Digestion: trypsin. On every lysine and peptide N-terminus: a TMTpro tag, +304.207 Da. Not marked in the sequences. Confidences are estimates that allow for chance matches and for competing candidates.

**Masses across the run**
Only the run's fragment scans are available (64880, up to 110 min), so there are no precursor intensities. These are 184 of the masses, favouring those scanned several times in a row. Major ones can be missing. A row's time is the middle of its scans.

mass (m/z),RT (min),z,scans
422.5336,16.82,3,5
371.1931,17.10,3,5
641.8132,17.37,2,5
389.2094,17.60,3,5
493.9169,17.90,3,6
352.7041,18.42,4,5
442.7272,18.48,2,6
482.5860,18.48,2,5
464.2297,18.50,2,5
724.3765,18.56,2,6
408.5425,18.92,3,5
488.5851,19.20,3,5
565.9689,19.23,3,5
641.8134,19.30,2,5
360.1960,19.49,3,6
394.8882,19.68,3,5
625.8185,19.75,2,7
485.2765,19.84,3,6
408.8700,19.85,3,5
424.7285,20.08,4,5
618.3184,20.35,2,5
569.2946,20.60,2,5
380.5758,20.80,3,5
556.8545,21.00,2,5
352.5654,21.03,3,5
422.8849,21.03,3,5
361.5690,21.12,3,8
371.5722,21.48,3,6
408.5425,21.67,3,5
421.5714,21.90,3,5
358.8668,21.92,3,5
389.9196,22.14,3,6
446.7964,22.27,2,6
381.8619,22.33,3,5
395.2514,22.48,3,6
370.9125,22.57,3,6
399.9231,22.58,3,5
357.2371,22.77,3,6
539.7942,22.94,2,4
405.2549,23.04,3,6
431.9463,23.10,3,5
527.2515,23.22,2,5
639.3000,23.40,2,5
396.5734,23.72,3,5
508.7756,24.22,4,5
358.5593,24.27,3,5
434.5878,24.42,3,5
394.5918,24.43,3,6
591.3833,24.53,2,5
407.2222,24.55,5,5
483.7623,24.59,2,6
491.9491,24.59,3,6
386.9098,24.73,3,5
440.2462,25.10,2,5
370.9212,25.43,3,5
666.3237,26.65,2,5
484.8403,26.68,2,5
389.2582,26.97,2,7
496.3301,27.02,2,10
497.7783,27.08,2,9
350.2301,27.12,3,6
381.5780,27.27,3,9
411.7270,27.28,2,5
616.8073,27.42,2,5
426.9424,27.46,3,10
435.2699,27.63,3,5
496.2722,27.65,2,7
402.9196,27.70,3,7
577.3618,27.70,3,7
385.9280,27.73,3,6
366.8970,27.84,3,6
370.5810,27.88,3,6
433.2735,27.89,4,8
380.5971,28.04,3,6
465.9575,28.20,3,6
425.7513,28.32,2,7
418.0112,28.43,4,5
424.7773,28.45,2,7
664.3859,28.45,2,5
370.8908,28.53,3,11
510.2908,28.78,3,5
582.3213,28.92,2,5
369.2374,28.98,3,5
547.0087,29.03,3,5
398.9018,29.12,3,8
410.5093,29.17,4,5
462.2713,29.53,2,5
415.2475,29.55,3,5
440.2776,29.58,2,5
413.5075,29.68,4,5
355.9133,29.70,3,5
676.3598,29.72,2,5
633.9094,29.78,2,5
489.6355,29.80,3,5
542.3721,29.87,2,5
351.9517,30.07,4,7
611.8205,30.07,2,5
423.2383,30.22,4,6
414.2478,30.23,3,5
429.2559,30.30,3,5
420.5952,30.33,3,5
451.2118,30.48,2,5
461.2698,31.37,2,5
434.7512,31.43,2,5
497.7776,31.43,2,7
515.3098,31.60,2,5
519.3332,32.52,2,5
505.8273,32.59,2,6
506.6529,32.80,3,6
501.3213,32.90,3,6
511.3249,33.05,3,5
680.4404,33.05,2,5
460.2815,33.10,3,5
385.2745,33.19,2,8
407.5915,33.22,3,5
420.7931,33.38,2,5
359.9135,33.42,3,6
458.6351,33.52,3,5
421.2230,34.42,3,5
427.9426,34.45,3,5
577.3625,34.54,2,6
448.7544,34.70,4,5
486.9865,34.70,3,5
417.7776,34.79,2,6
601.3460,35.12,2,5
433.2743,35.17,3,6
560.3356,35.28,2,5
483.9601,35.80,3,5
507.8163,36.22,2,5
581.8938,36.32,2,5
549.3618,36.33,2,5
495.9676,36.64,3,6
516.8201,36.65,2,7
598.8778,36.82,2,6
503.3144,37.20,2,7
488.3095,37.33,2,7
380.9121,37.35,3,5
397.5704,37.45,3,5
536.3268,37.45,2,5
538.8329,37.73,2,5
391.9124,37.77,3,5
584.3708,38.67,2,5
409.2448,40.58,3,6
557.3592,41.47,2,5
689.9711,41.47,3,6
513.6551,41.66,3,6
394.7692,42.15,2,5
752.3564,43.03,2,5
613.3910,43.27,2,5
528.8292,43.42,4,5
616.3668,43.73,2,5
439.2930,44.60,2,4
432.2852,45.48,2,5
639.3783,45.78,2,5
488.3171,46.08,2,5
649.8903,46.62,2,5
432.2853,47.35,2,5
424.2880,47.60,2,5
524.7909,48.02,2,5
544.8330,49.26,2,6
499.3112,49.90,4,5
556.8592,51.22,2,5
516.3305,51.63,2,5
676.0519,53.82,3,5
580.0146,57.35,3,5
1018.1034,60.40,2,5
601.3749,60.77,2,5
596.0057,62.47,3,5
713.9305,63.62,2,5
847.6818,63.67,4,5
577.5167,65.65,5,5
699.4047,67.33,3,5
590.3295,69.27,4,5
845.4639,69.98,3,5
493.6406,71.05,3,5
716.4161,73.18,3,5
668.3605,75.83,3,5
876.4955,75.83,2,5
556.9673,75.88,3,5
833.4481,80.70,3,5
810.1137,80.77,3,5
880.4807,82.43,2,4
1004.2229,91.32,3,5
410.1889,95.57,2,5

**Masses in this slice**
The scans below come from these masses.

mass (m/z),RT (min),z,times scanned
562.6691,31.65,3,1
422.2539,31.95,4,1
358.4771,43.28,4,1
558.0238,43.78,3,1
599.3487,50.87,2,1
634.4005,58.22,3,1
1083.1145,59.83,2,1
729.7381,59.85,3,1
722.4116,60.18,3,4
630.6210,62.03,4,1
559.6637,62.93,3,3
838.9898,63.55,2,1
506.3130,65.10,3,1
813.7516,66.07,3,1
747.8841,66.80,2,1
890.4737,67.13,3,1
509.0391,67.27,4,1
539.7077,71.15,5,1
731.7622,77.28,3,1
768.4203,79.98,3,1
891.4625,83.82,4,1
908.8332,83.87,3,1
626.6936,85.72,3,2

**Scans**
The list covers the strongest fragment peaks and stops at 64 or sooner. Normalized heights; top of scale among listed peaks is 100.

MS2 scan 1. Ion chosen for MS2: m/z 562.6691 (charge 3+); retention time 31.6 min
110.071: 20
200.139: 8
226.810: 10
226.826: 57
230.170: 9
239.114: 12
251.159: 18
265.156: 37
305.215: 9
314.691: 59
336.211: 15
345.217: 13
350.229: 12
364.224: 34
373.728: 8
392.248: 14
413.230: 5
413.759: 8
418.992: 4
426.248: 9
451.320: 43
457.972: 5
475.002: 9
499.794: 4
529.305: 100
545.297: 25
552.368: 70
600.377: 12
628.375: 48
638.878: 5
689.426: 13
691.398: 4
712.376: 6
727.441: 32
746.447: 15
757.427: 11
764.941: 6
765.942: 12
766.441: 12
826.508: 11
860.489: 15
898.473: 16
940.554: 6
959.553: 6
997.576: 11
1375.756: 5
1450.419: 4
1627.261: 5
Ions assigned: y1 451.320, y2 552.368, y3 689.426, y3++ 345.217, y4 746.447, y4++ 373.728, y5 860.489, y6 959.553, b1 392.248, b2 529.305, b2++ 265.156, b3 628.375, b3++ 314.691, b4 727.441, b4++ 364.224, b5 826.508, b5++ 413.759, b6 940.554, b7 997.576, y3-H2O++ 336.211, y9-H2O++ 638.878, a3 600.377, internal-HT 239.114, imm(H) 110.071, whole tag 305.215
Proposed sequence: SHVVVNGHTK
Probability correct: 99%
Alternatives: none

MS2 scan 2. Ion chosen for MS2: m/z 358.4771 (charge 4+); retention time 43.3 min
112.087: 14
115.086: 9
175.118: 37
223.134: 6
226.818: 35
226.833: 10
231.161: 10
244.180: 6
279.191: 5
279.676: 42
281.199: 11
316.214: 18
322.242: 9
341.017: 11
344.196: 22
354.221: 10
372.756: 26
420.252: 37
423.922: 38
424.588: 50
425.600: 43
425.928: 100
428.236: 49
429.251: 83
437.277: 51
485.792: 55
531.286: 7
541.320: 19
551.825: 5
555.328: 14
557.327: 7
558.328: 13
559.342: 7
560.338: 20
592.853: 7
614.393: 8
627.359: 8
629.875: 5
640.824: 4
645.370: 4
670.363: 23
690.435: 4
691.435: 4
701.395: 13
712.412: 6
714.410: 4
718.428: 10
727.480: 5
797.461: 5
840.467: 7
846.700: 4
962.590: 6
Ions assigned: y1 175.118, y3++ 223.134, y4++ 279.676, y5++ 344.196, y7++ 429.251, y8++ 485.792, b1++ 231.161, b3++ 316.214, b4++ 372.756, b5++ 437.277, y3-NH3 428.236, y4-NH3 541.320, y5-NH3 670.363, y7-NH3 840.467, b2-NH3++ 279.191, b3-NH3 614.393, b4-NH3 727.480, prec-NH3++++ 354.221, imm(R-NH3) 112.087
Proposed sequence: RLGIEINRR
Probability correct: 99%
Alternatives: none

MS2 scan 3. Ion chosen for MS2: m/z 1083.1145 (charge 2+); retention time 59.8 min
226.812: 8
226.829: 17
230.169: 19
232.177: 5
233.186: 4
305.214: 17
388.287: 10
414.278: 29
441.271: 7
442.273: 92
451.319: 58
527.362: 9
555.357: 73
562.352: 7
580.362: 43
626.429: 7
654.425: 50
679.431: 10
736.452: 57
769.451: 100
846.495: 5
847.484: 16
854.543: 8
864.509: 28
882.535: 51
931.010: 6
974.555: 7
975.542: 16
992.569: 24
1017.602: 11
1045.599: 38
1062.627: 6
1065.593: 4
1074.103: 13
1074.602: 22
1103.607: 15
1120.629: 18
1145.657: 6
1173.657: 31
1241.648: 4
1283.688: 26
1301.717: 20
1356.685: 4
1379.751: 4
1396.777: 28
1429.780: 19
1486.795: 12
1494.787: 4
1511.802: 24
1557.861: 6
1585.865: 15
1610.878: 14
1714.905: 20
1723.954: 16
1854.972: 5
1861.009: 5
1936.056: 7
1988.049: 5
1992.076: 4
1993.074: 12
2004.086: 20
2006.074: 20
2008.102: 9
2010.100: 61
Ions assigned: y1 451.319, y2 580.362, y3 679.431, y4 736.452, y5 864.509, y6 992.569, y7 1120.629, y8 1283.688, y9 1396.777, y10 1511.802, y11 1610.878, y12 1723.954, b1 442.273, b2 555.357, b3 654.425, b4 769.451, b5 882.535, b6 1045.599, b7 1173.657, b8 1301.717, b9 1429.780, b10 1486.795, b11 1585.865, b12 1714.905, y2-H2O 562.352, y5-H2O 846.495, y5-NH3 847.484, y6-H2O 974.555, y6-NH3 975.542, y7-NH3 1103.607, y9-NH3 1379.751, y10-NH3 1494.787, a1 414.278, a2 527.362, a3 626.429, a5 854.543, a6 1017.602, a7 1145.657, a11 1557.861, prec-H2O++ 1074.103, prec-NH3++ 1074.602, internal-LVDL 441.271, whole tag 305.214
Proposed sequence: HLVDLYQQQGVEK
Probability correct: 99%
Alternatives: none

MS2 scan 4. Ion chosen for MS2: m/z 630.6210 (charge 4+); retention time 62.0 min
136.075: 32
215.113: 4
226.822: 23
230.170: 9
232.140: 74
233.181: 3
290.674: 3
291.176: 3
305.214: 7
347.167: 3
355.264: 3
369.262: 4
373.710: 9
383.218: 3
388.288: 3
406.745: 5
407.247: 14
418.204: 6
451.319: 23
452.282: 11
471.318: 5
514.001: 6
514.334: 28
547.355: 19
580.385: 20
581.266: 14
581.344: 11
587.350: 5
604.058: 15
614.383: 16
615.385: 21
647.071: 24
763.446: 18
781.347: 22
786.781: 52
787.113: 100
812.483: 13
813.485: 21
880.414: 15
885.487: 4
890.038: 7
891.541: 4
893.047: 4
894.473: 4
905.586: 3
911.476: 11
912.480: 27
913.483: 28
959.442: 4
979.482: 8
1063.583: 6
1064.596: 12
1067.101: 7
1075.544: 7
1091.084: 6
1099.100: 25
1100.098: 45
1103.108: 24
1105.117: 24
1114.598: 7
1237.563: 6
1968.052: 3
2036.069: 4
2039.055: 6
Ions assigned: y2 232.140, y3 347.167, y4 418.204, y5 581.266, y7 781.347, y8 880.414, y9 979.482, y11 1237.563, b1++ 369.262, b4+++ 471.318, b5+++ 514.334, b6+++ 547.355, b8++ 905.586, b8+++ 604.058, b9+++ 647.071, b12+++ 763.446, y2-NH3 215.113, imm(Y) 136.075, whole tag 305.214
Proposed sequence: KLKEEVVAEYADGR
Probability correct: 99%
Alternatives: none

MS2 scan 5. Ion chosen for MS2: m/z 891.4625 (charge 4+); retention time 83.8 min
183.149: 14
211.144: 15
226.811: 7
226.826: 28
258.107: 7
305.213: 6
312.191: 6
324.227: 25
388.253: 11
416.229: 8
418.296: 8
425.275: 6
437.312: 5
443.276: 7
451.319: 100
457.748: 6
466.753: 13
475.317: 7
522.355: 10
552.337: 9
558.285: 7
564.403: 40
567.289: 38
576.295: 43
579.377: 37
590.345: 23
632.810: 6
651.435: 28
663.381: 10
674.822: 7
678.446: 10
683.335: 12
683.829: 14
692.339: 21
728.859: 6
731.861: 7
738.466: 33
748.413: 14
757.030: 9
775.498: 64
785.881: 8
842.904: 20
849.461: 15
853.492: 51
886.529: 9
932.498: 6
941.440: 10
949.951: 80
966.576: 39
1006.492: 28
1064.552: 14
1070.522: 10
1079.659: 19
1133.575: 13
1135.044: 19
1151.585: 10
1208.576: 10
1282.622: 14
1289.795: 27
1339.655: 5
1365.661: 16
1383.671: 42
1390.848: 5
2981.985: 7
Ions assigned: y1 451.319, y2 522.355, y3 579.377, y4 678.446, y5 775.498, y5++ 388.253, b3 663.381, b11++ 728.859, b12++ 785.881, b13++ 842.904, b15++ 949.951, b16++ 1006.492, b17++ 1070.522, b18++ 1135.044, b19++ 1208.576, y6-NH3 886.529, b15-NH3++ 941.440, whole tag 305.213
Proposed sequence: MNIINGGEHADNNVDIQEFMIQPVGAK
Probability correct: 99%
Alternatives: none

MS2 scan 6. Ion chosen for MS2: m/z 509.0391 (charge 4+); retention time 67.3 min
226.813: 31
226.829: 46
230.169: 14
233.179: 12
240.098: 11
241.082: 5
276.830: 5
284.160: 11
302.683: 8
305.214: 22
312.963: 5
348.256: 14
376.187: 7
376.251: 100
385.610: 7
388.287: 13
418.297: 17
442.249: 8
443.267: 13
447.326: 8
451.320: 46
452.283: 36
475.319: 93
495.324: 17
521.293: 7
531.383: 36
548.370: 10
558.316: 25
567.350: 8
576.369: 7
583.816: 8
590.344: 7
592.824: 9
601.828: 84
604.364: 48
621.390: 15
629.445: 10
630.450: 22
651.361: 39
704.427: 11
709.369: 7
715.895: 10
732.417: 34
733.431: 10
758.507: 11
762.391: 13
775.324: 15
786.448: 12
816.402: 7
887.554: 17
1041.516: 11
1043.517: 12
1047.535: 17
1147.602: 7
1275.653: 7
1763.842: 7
Ions assigned: y1 451.320, y4++ 443.267, y6++ 558.316, y7++ 601.828, y8++ 651.361, b1 376.251, b2 475.319, b3 604.364, b4 732.417, y7-H2O++ 592.824, a1 348.256, a2 447.326, a3 576.369, a4 704.427, whole tag 305.214
Proposed sequence: AVEQVSTEMFRK
Probability correct: 99%
Alternatives: none

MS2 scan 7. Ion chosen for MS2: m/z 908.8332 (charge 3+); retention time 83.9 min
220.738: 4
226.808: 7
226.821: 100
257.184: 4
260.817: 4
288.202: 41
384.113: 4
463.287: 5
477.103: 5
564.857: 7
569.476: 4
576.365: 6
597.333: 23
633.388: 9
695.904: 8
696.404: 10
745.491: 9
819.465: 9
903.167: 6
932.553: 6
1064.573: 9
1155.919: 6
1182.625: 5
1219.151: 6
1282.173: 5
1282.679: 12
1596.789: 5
Ions assigned: y2 288.202, y5 597.333, y6 696.404, y7++ 564.857, y9++ 695.904, b2 463.287, b3 576.365, b4 633.388, b5 819.465, b6 932.553, b12 1596.789, b14++ 1064.573, b17++ 1219.151, prec-NH3+++ 903.167
Proposed sequence: GTLGWIETGDFDKVPPDLR
Probability correct: 99%
Alternatives: none

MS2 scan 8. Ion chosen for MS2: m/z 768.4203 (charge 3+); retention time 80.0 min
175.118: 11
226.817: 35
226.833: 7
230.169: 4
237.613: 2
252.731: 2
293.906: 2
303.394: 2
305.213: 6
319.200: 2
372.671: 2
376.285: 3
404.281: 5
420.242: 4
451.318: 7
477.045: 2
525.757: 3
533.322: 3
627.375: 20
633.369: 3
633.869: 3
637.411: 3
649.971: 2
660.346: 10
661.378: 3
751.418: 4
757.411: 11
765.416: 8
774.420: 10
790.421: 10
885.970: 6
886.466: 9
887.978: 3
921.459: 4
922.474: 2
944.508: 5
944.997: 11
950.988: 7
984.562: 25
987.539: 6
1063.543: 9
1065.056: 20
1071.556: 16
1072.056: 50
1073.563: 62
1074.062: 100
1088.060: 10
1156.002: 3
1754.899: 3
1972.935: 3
Ions assigned: y1 175.118, y6 774.420, y8 984.562, y10++ 627.375, y12++ 757.411, y15++ 885.970, b1 404.281, b2 533.322, b4 661.378, b5 790.421, b6 921.459, b9++ 660.346, b11++ 765.416, b14++ 944.508, b16++ 1065.056, a1 376.285, whole tag 305.213, y15++ M+1 886.466
Proposed sequence: VEAGEMELRPLPFNLQR
Probability correct: 99%
Alternatives: none

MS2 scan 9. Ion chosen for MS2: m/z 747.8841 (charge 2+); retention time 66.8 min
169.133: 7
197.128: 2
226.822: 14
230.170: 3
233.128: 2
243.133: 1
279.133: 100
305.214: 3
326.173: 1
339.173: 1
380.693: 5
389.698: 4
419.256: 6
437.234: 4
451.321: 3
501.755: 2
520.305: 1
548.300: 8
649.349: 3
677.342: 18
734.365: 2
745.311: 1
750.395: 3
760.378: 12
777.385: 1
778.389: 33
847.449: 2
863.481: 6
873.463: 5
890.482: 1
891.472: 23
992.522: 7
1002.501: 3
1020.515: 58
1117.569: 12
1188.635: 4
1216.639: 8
Ions assigned: y2 279.133, b1 419.256, b2 548.300, b3 677.342, b4 778.389, b5 891.472, b6 1020.515, b7 1117.569, b8 1216.639, b4-H2O 760.378, b5-H2O 873.463, b6-H2O 1002.501, a2 520.305, a3 649.349, a4 750.395, a5 863.481, a6 992.522, a8 1188.635, internal-PV-CO 169.133, internal-PV 197.128, internal-LE 243.133, internal-EPV 326.173, whole tag 305.214
Proposed sequence: NEETLEPVPY
Probability correct: 99%
Alternatives: none

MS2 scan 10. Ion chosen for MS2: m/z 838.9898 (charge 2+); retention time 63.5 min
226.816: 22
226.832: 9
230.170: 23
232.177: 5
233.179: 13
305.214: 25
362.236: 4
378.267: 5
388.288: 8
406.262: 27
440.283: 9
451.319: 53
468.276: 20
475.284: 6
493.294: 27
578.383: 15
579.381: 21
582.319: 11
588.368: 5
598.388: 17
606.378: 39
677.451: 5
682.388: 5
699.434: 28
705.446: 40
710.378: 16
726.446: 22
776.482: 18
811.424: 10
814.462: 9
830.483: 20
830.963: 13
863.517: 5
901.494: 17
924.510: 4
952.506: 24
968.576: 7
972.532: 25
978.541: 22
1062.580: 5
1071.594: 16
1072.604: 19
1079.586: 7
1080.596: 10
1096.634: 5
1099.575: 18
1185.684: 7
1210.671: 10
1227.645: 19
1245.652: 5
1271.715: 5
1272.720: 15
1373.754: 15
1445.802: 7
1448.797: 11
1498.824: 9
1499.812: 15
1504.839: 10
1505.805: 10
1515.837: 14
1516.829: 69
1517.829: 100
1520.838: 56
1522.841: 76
Ions assigned: y1 451.319, y2 598.388, y3 699.434, y4 814.462, y5 901.494, y6 972.532, y7 1071.594, y9 1271.715, b1 406.262, b2 493.294, b3 606.378, b4 705.446, b5 776.482, b6 863.517, b7 978.541, b8 1079.586, b2-H2O 475.284, b3-H2O 588.368, a1 378.267, a3 578.383, a4 677.451, prec-NH3++ 830.483, whole tag 305.214, y7 M+1 1072.604
Proposed sequence: TSIVASDTFK
Probability correct: 99%
Alternatives: none
Likely also present: YNQELFQK, charge 2, m/z 839.47; its peaks: y2 579.381, b2 582.319, b3 710.378, y3 726.446, b5 952.506, y5 968.576, y6 1096.634, b6 1099.575, y7 1210.671

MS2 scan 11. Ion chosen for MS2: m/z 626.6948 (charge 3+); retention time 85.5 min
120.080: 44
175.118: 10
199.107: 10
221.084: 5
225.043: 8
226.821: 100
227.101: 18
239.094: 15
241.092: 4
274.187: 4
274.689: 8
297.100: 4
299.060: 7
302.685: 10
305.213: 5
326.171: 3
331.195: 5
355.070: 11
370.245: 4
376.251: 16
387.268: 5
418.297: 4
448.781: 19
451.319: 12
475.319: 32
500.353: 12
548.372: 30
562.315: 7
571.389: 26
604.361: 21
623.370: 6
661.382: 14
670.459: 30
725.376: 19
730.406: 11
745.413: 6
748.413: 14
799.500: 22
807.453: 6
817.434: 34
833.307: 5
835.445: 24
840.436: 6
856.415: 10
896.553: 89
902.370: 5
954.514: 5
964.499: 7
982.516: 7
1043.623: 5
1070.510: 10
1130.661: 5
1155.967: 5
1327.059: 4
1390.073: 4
Ions assigned: y1 175.118, y2 274.187, y3 387.268, y4 500.353, y5 571.389, y6 670.459, y7 799.500, y8 896.553, y8++ 448.781, y9 1043.623, y10 1130.661, b1 376.251, b2 475.319, b3 604.361, b4 661.382, b5 748.413, b6 835.445, b7 982.516, y3-NH3 370.245, b5-H2O 730.406, b6-H2O 817.434, b7-H2O 964.499, a6 807.453, a7 954.514, internal-PQ[+0.9840]-CO 199.107, internal-PQ[+0.9840] 227.101, internal-PQ[+0.9840]V 326.171, internal-PQ[+0.9840]VALL 623.370, imm(F) 120.080, whole tag 305.213
Proposed sequence: AVEGSSFPQ[+0.9840]VALLVR
Probability correct: 99%
Alternatives: none

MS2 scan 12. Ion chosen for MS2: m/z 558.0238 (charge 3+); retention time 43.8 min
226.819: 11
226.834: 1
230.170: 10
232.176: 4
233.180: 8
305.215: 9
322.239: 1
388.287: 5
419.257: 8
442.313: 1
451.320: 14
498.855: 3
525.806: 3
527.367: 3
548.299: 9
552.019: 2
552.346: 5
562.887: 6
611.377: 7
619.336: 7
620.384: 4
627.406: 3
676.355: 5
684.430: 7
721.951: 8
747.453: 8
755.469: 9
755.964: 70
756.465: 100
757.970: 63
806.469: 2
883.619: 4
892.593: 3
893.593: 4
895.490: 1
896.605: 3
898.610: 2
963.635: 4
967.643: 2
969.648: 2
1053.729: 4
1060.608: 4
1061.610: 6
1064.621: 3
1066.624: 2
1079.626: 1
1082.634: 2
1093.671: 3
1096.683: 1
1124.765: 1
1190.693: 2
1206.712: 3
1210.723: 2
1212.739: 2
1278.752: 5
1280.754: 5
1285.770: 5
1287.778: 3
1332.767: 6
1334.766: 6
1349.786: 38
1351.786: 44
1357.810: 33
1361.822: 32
Ions assigned: y1 451.320, y2 883.619, y2++ 442.313, y3++ 498.855, y4 1053.729, y4++ 527.367, y5 1124.765, y5++ 562.887, y6++ 627.406, b1 419.257, b2 548.299, b3 619.336, b4 676.355, b6++ 611.377, prec-H2O+++ 552.019, prec-NH3+++ 552.346, whole tag 305.215
Proposed sequence: NEAGLKK
Probability correct: 90%
Alternatives: none

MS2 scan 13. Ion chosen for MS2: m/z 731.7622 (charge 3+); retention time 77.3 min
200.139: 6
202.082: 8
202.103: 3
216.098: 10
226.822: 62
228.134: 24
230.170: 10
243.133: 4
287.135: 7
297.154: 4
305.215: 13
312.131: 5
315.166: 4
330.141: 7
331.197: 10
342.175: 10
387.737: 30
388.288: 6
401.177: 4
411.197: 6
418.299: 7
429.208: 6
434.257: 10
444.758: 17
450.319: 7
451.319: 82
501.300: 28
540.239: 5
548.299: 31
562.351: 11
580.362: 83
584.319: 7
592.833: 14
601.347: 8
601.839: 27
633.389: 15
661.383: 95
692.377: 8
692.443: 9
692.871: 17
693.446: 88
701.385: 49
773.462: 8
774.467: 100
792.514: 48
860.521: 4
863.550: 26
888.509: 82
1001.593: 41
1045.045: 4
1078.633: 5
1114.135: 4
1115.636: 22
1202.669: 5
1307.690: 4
Ions assigned: y1 451.319, y2 580.362, y3 693.446, y4 792.514, y5 863.550, y7 1078.633, b1 434.257, b2 548.299, b3 661.383, b4 774.467, b5 888.509, b6 1001.593, b7 1115.636, b8 1202.669, y2-H2O 562.351, a3 633.389, internal-NL-CO 200.139, internal-NS 202.082, internal-SQ 216.098, internal-NL 228.134, internal-LE 243.133, internal-SQA 287.135, internal-LNS-H2O 297.154, internal-NSQ-H2O 312.131, internal-LNS 315.166, internal-NSQ 330.141, internal-NLN 342.175, internal-NSQA 401.177, internal-NLNS 429.208, whole tag 305.215
Proposed sequence: ENLINLNSQAVLEK
Probability correct: 99%
Alternatives: none

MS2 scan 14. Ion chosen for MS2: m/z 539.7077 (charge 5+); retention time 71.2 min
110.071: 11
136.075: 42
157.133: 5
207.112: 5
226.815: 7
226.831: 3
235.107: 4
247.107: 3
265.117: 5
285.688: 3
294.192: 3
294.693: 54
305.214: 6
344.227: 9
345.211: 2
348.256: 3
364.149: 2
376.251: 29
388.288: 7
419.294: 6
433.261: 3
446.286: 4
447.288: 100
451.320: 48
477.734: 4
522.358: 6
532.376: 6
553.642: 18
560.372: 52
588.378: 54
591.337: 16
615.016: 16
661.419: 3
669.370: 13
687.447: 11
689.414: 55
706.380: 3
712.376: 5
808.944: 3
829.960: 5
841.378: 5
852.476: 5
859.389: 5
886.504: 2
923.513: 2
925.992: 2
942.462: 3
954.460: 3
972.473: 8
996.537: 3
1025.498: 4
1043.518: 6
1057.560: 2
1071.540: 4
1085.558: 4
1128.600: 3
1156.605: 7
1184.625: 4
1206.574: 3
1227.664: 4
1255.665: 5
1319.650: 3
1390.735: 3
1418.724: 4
Ions assigned: y1 451.320, y2 588.378, y2++ 294.693, y3 687.447, y3++ 344.227, y12++ 829.960, y12+++ 553.642, y13++ 886.504, y13+++ 591.337, y14+++ 615.016, y15+++ 669.370, b1 376.251, b2 447.288, b3 560.372, b4 689.414, b5 852.476, b6 923.513, a1 348.256, a2 419.294, a3 532.376, a4 661.419, internal-YA-CO 207.112, internal-YA 235.107, internal-EYA 364.149, imm(H) 110.071, imm(Y) 136.075, whole tag 305.214
Proposed sequence: AAIEYAIANDRDSVTLVHK
Probability correct: 99%
Alternatives: none

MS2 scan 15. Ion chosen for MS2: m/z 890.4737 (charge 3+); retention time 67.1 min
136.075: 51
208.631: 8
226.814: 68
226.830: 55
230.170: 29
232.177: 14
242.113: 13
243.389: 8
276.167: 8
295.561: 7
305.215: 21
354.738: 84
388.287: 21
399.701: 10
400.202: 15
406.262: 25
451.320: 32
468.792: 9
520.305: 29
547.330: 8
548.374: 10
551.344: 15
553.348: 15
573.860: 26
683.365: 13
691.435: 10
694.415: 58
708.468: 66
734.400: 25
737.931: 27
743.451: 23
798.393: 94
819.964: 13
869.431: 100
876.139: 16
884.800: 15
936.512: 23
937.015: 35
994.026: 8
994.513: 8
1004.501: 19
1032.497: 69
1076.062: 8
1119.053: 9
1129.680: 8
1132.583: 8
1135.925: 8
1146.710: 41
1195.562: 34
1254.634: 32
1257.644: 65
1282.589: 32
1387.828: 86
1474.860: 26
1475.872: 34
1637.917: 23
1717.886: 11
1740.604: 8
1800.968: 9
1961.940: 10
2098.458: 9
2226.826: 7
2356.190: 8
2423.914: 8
Ions assigned: y1 451.320, y3 708.468, y3++ 354.738, y5++ 468.792, y7 1146.710, y7++ 573.860, y10 1387.828, y10++ 694.415, y11 1474.860, y11++ 737.931, y12 1637.917, y13 1800.968, y14++ 936.512, y15++ 994.026, y17++ 1132.583, b1 406.262, b2 520.305, b3 683.365, b4 798.393, b5 869.431, b6 1032.497, b7 1195.562, b8 1282.589, b15 1961.940, y3-NH3 691.435, y7-NH3 1129.680, a6 1004.501, prec-NH3+++ 884.800, internal-SPG 242.113, imm(Y) 136.075, whole tag 305.215, y14++ M+1 937.015, y11 M+1 1475.872
Proposed sequence: TNYDAYYSPGSPLLDTRK
Probability correct: 99%
Alternatives: none

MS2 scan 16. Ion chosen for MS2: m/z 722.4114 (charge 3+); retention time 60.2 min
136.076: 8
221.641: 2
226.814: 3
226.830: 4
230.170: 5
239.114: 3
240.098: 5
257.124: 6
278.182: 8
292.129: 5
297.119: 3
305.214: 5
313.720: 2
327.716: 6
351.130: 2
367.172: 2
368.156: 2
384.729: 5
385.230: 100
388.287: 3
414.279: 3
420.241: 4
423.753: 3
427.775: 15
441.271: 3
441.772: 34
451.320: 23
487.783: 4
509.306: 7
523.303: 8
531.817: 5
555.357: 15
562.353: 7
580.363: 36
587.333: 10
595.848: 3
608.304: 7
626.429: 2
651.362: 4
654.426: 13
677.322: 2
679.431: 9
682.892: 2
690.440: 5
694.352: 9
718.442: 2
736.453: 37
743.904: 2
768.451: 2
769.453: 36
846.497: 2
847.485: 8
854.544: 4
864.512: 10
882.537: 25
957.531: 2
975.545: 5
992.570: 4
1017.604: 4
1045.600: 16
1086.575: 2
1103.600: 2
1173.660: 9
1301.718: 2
The same neutral mass as scan 3, at another charge and at about the same time. Shared peaks include scan 3's b7, b8, y1, y2, y3, y4, y5 and y6.
Ions assigned: y1 451.320, y2 580.363, y3 679.431, y4 736.453, y5 864.512, y6 992.570, b1++ 221.641, b2 555.357, b2++ 278.182, b3 654.426, b3++ 327.716, b4 769.453, b4++ 385.230, b5 882.537, b5++ 441.772, b6 1045.600, b6++ 523.303, b7 1173.660, b7++ 587.333, b8 1301.718, b8++ 651.362, b10++ 743.904, y2-H2O 562.353, y4-H2O 718.442, y5-H2O 846.497, y5-NH3 847.485, y5-H2O++ 423.753, y6-NH3 975.545, y6-H2O++ 487.783, y7-NH3 1103.600, a1 414.279, a3 626.429, a5 854.544, a6 1017.604, internal-QQ 257.124, internal-YQ 292.129, internal-LVDL 441.271, imm(Y) 136.076, whole tag 305.214
Proposed sequence: HLVDLYQQQGVEK
Probability correct: 99%
Alternatives: none

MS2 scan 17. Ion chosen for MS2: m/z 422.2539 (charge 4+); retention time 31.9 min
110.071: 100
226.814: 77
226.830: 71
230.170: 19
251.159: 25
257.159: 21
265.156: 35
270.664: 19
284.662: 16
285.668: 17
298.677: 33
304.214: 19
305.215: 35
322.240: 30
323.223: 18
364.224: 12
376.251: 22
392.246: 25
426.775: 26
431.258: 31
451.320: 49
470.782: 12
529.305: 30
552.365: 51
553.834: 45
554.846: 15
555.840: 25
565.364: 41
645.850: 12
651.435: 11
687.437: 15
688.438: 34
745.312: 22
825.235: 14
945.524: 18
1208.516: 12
The same neutral mass as scan 1, in a different charge state and at about the same time. The peaks in common include scan 1's b1, b2, b2++, b4++, y1 and y2.
Ions assigned: y1 451.320, y2 552.365, b1 392.246, b2 529.305, b2++ 265.156, b4++ 364.224, b6++ 470.782, imm(H) 110.071, whole tag 305.215
Proposed sequence: SHVVVNGHTK
Probability correct: 99%
Alternatives: none

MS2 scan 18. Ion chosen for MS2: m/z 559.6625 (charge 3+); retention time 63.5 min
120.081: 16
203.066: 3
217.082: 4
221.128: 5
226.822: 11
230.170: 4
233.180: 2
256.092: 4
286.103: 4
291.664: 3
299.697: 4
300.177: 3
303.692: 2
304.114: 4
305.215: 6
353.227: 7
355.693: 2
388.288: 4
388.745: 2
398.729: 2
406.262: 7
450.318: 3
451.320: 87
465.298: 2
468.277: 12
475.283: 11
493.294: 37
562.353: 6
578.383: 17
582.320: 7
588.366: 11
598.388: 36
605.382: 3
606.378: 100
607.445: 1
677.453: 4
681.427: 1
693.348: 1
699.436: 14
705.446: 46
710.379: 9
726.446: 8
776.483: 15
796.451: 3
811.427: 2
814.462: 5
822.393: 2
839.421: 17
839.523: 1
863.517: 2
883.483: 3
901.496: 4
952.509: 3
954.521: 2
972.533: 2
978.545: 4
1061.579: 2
Same neutral mass as scan 10, in a different charge state and at about the same time. The peaks in common include that scan's b6, b7, y1, y2, y3, y4, y5 and y6.
Ions assigned: y1 451.320, y2 598.388, y2++ 299.697, y3 699.436, y4 814.462, y5 901.496, y6 972.533, b1 406.262, b2 493.294, b3 606.378, b4 705.446, b5 776.483, b6 863.517, b7 978.545, y3-H2O 681.427, y4-H2O 796.451, y4-H2O++ 398.729, y5-H2O 883.483, y6-H2O 954.521, b2-H2O 475.283, b3-H2O 588.366, b8-H2O 1061.579, a2 465.298, a3 578.383, a4 677.453, internal-SD 203.066, internal-DT 217.082, internal-SDT-H2O 286.103, internal-SDT 304.114, imm(F) 120.081, whole tag 305.215
Proposed sequence: TSIVASDTFK
Probability correct: 99%
Alternatives: none
Likely also present: YNQELFQK, charge 3, m/z 559.99; its peaks: b2 582.320, b3 710.379, y3 726.446, b4 839.421, b5 952.509

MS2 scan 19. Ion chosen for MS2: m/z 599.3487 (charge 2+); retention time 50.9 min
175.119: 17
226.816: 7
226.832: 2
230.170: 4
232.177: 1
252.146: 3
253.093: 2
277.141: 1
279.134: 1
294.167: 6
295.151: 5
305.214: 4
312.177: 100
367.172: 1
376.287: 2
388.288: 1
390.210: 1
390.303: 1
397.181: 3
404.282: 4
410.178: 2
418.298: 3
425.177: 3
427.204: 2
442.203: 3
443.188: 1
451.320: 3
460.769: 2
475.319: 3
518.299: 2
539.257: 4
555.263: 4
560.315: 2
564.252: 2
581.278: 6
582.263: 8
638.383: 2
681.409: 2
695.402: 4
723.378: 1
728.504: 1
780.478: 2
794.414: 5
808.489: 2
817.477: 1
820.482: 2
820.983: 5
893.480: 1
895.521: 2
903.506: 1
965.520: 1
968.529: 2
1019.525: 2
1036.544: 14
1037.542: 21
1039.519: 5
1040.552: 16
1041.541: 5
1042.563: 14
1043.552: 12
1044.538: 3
Ions assigned: y1 175.119, y4 390.210, y6 560.315, y7 723.378, y8 794.414, b1 404.282, b2 475.319, b3 638.383, b4 695.402, b5 808.489, b6 895.521, a1 376.287, whole tag 305.214
Proposed sequence: VAYGLSAGR
Probability correct: 90%
Alternatives: none

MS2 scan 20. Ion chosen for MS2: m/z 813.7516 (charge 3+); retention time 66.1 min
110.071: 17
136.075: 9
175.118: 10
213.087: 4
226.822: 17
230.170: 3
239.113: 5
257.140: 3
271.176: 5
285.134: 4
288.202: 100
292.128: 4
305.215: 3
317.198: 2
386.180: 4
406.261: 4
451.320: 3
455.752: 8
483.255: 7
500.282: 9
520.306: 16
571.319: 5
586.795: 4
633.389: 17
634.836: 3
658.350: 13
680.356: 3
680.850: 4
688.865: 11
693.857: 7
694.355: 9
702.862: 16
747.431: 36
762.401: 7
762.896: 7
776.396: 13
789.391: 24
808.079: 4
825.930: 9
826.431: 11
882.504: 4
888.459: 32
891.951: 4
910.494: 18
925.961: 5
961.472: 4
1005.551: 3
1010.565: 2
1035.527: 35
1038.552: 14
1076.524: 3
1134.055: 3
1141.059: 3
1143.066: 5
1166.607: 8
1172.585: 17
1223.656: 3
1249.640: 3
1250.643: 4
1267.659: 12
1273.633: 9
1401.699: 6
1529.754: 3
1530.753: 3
Ions assigned: y1 175.118, y2 288.202, y4 500.282, y5 571.319, y6 658.350, y7 789.391, y8 888.459, y9 1035.527, y10 1172.585, y10++ 586.795, y11 1273.633, y12 1401.699, y13 1529.754, b1 406.261, b2 520.306, b3 633.389, b4 747.431, b5 910.494, b6 1038.552, b7 1166.607, b8 1267.659, b9++ 702.862, b10++ 776.396, b11++ 825.930, b16++ 1076.524, y2-NH3 271.176, y4-NH3 483.255, b8-H2O 1249.640, b9-H2O++ 693.857, b9-NH3++ 694.355, b13-H2O++ 925.961, b14-H2O++ 961.472, a5 882.504, prec-NH3+++ 808.079, internal-PD 213.087, internal-TH 239.113, internal-HF-CO 257.140, internal-HF 285.134, internal-YQ 292.128, internal-THF 386.180, imm(H) 110.071, imm(Y) 136.075, whole tag 305.215, b11++ M+1 826.431, b8-H2O M+1 1250.643, y13 M+1 1530.753
Proposed sequence: TNLNYQQTHFVMSAPDIR
Probability correct: 99%
Alternatives: none

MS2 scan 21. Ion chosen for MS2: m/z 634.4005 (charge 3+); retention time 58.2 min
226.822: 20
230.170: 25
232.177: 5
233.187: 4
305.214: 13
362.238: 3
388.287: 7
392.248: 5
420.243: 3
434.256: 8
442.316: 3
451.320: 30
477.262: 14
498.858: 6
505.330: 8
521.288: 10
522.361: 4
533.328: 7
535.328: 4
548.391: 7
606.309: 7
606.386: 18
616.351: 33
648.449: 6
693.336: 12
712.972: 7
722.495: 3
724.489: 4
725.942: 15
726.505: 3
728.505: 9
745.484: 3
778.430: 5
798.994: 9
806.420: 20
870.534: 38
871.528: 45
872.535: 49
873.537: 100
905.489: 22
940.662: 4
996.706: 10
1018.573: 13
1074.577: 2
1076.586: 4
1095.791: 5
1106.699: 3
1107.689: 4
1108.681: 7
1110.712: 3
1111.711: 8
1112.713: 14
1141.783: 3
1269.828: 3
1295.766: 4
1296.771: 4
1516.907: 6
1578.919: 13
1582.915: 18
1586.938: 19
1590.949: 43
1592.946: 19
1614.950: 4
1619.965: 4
Ions assigned: y1 451.320, y2++ 442.316, y3 996.706, y3++ 498.858, y4++ 548.391, y6++ 648.449, y7++ 712.972, b1 362.238, b2 477.262, b3 606.309, b4 693.336, b5 806.420, b6 905.489, b7 1018.573, b8++ 725.942, a5 778.430, whole tag 305.214
Proposed sequence: GDESLVIKK
Probability correct: 99%
Alternatives: none

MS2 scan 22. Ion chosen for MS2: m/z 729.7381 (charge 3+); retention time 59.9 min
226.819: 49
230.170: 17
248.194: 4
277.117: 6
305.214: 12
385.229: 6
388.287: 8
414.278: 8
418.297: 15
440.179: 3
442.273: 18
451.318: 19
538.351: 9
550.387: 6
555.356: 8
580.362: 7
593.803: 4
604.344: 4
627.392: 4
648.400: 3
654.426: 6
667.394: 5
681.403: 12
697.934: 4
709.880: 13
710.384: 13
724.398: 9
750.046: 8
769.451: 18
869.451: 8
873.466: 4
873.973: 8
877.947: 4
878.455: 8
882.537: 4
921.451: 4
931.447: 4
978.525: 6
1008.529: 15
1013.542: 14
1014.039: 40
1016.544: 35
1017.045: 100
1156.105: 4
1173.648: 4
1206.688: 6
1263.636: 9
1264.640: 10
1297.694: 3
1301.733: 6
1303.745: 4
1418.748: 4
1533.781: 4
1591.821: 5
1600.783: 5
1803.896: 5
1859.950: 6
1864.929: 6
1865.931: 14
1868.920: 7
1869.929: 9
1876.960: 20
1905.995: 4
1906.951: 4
Compared with scan 3, this peptide measures about 21.98 Da heavier. Recurring here: that scan's b1, b2, b3, b4, b5, b7 and y1. Moved by the same mass: that scan's y9 to 1418.748, y10 to 1533.781.
Ions assigned: y1 451.318, y9 1418.748, y9++ 709.880, y10 1533.781, y12++ 873.466, b1 442.273, b2 555.356, b3 654.426, b4 769.451, b4++ 385.229, b5 882.537, b7 1173.648, a1 414.278, whole tag 305.214, y9++ M+1 710.384
Proposed sequence: HLVDLYQQQGVEK with a sodium ion in place of a proton (+21.982 Da); the site is not settled
Probability correct: 90%
Alternatives: none

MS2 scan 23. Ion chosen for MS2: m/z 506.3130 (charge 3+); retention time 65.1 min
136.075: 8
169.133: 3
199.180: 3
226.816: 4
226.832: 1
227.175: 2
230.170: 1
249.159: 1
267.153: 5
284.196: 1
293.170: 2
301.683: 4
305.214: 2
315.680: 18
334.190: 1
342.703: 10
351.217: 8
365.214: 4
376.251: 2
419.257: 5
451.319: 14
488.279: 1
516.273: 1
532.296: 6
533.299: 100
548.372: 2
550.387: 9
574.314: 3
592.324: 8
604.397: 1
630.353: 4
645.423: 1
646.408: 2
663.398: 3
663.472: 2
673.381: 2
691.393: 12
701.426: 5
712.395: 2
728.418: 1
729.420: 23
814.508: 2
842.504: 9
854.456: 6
Ions assigned: y1 451.319, y2 550.387, y3 663.472, b1 376.251, b3 592.324, b4 691.393, b5 854.456, b3-H2O 574.314, b4-H2O 673.381, a4 663.398, imm(Y) 136.075, whole tag 305.214
Proposed sequence: AESVYLVK
Probability correct: 99%
Alternatives: none

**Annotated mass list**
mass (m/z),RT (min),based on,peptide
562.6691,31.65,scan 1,SHVVVNGHTK
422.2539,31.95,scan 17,SHVVVNGHTK
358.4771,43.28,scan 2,RLGIEINRR
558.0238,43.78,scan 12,NEAGLKK
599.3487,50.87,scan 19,VAYGLSAGR
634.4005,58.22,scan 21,GDESLVIKK
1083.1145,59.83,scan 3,HLVDLYQQQGVEK
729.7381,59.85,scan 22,HLVDLYQQQGVEK + a sodium ion in place of a proton (+21.982 Da) (site open)
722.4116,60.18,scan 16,HLVDLYQQQGVEK
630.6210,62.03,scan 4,KLKEEVVAEYADGR
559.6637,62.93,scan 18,TSIVASDTFK
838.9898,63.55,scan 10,TSIVASDTFK
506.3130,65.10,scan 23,AESVYLVK
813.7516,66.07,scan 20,TNLNYQQTHFVMSAPDIR
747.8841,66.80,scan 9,NEETLEPVPY
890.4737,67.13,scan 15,TNYDAYYSPGSPLLDTRK
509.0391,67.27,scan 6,AVEQVSTEMFRK
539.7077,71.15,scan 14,AAIEYAIANDRDSVTLVHK
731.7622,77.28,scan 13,ENLINLNSQAVLEK
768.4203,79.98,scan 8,VEAGEMELRPLPFNLQR
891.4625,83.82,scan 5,MNIINGGEHADNNVDIQEFMIQPVGAK
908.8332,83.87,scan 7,GTLGWIETGDFDKVPPDLR
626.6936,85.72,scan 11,AVEGSSFPQ[+0.9840]VALLVR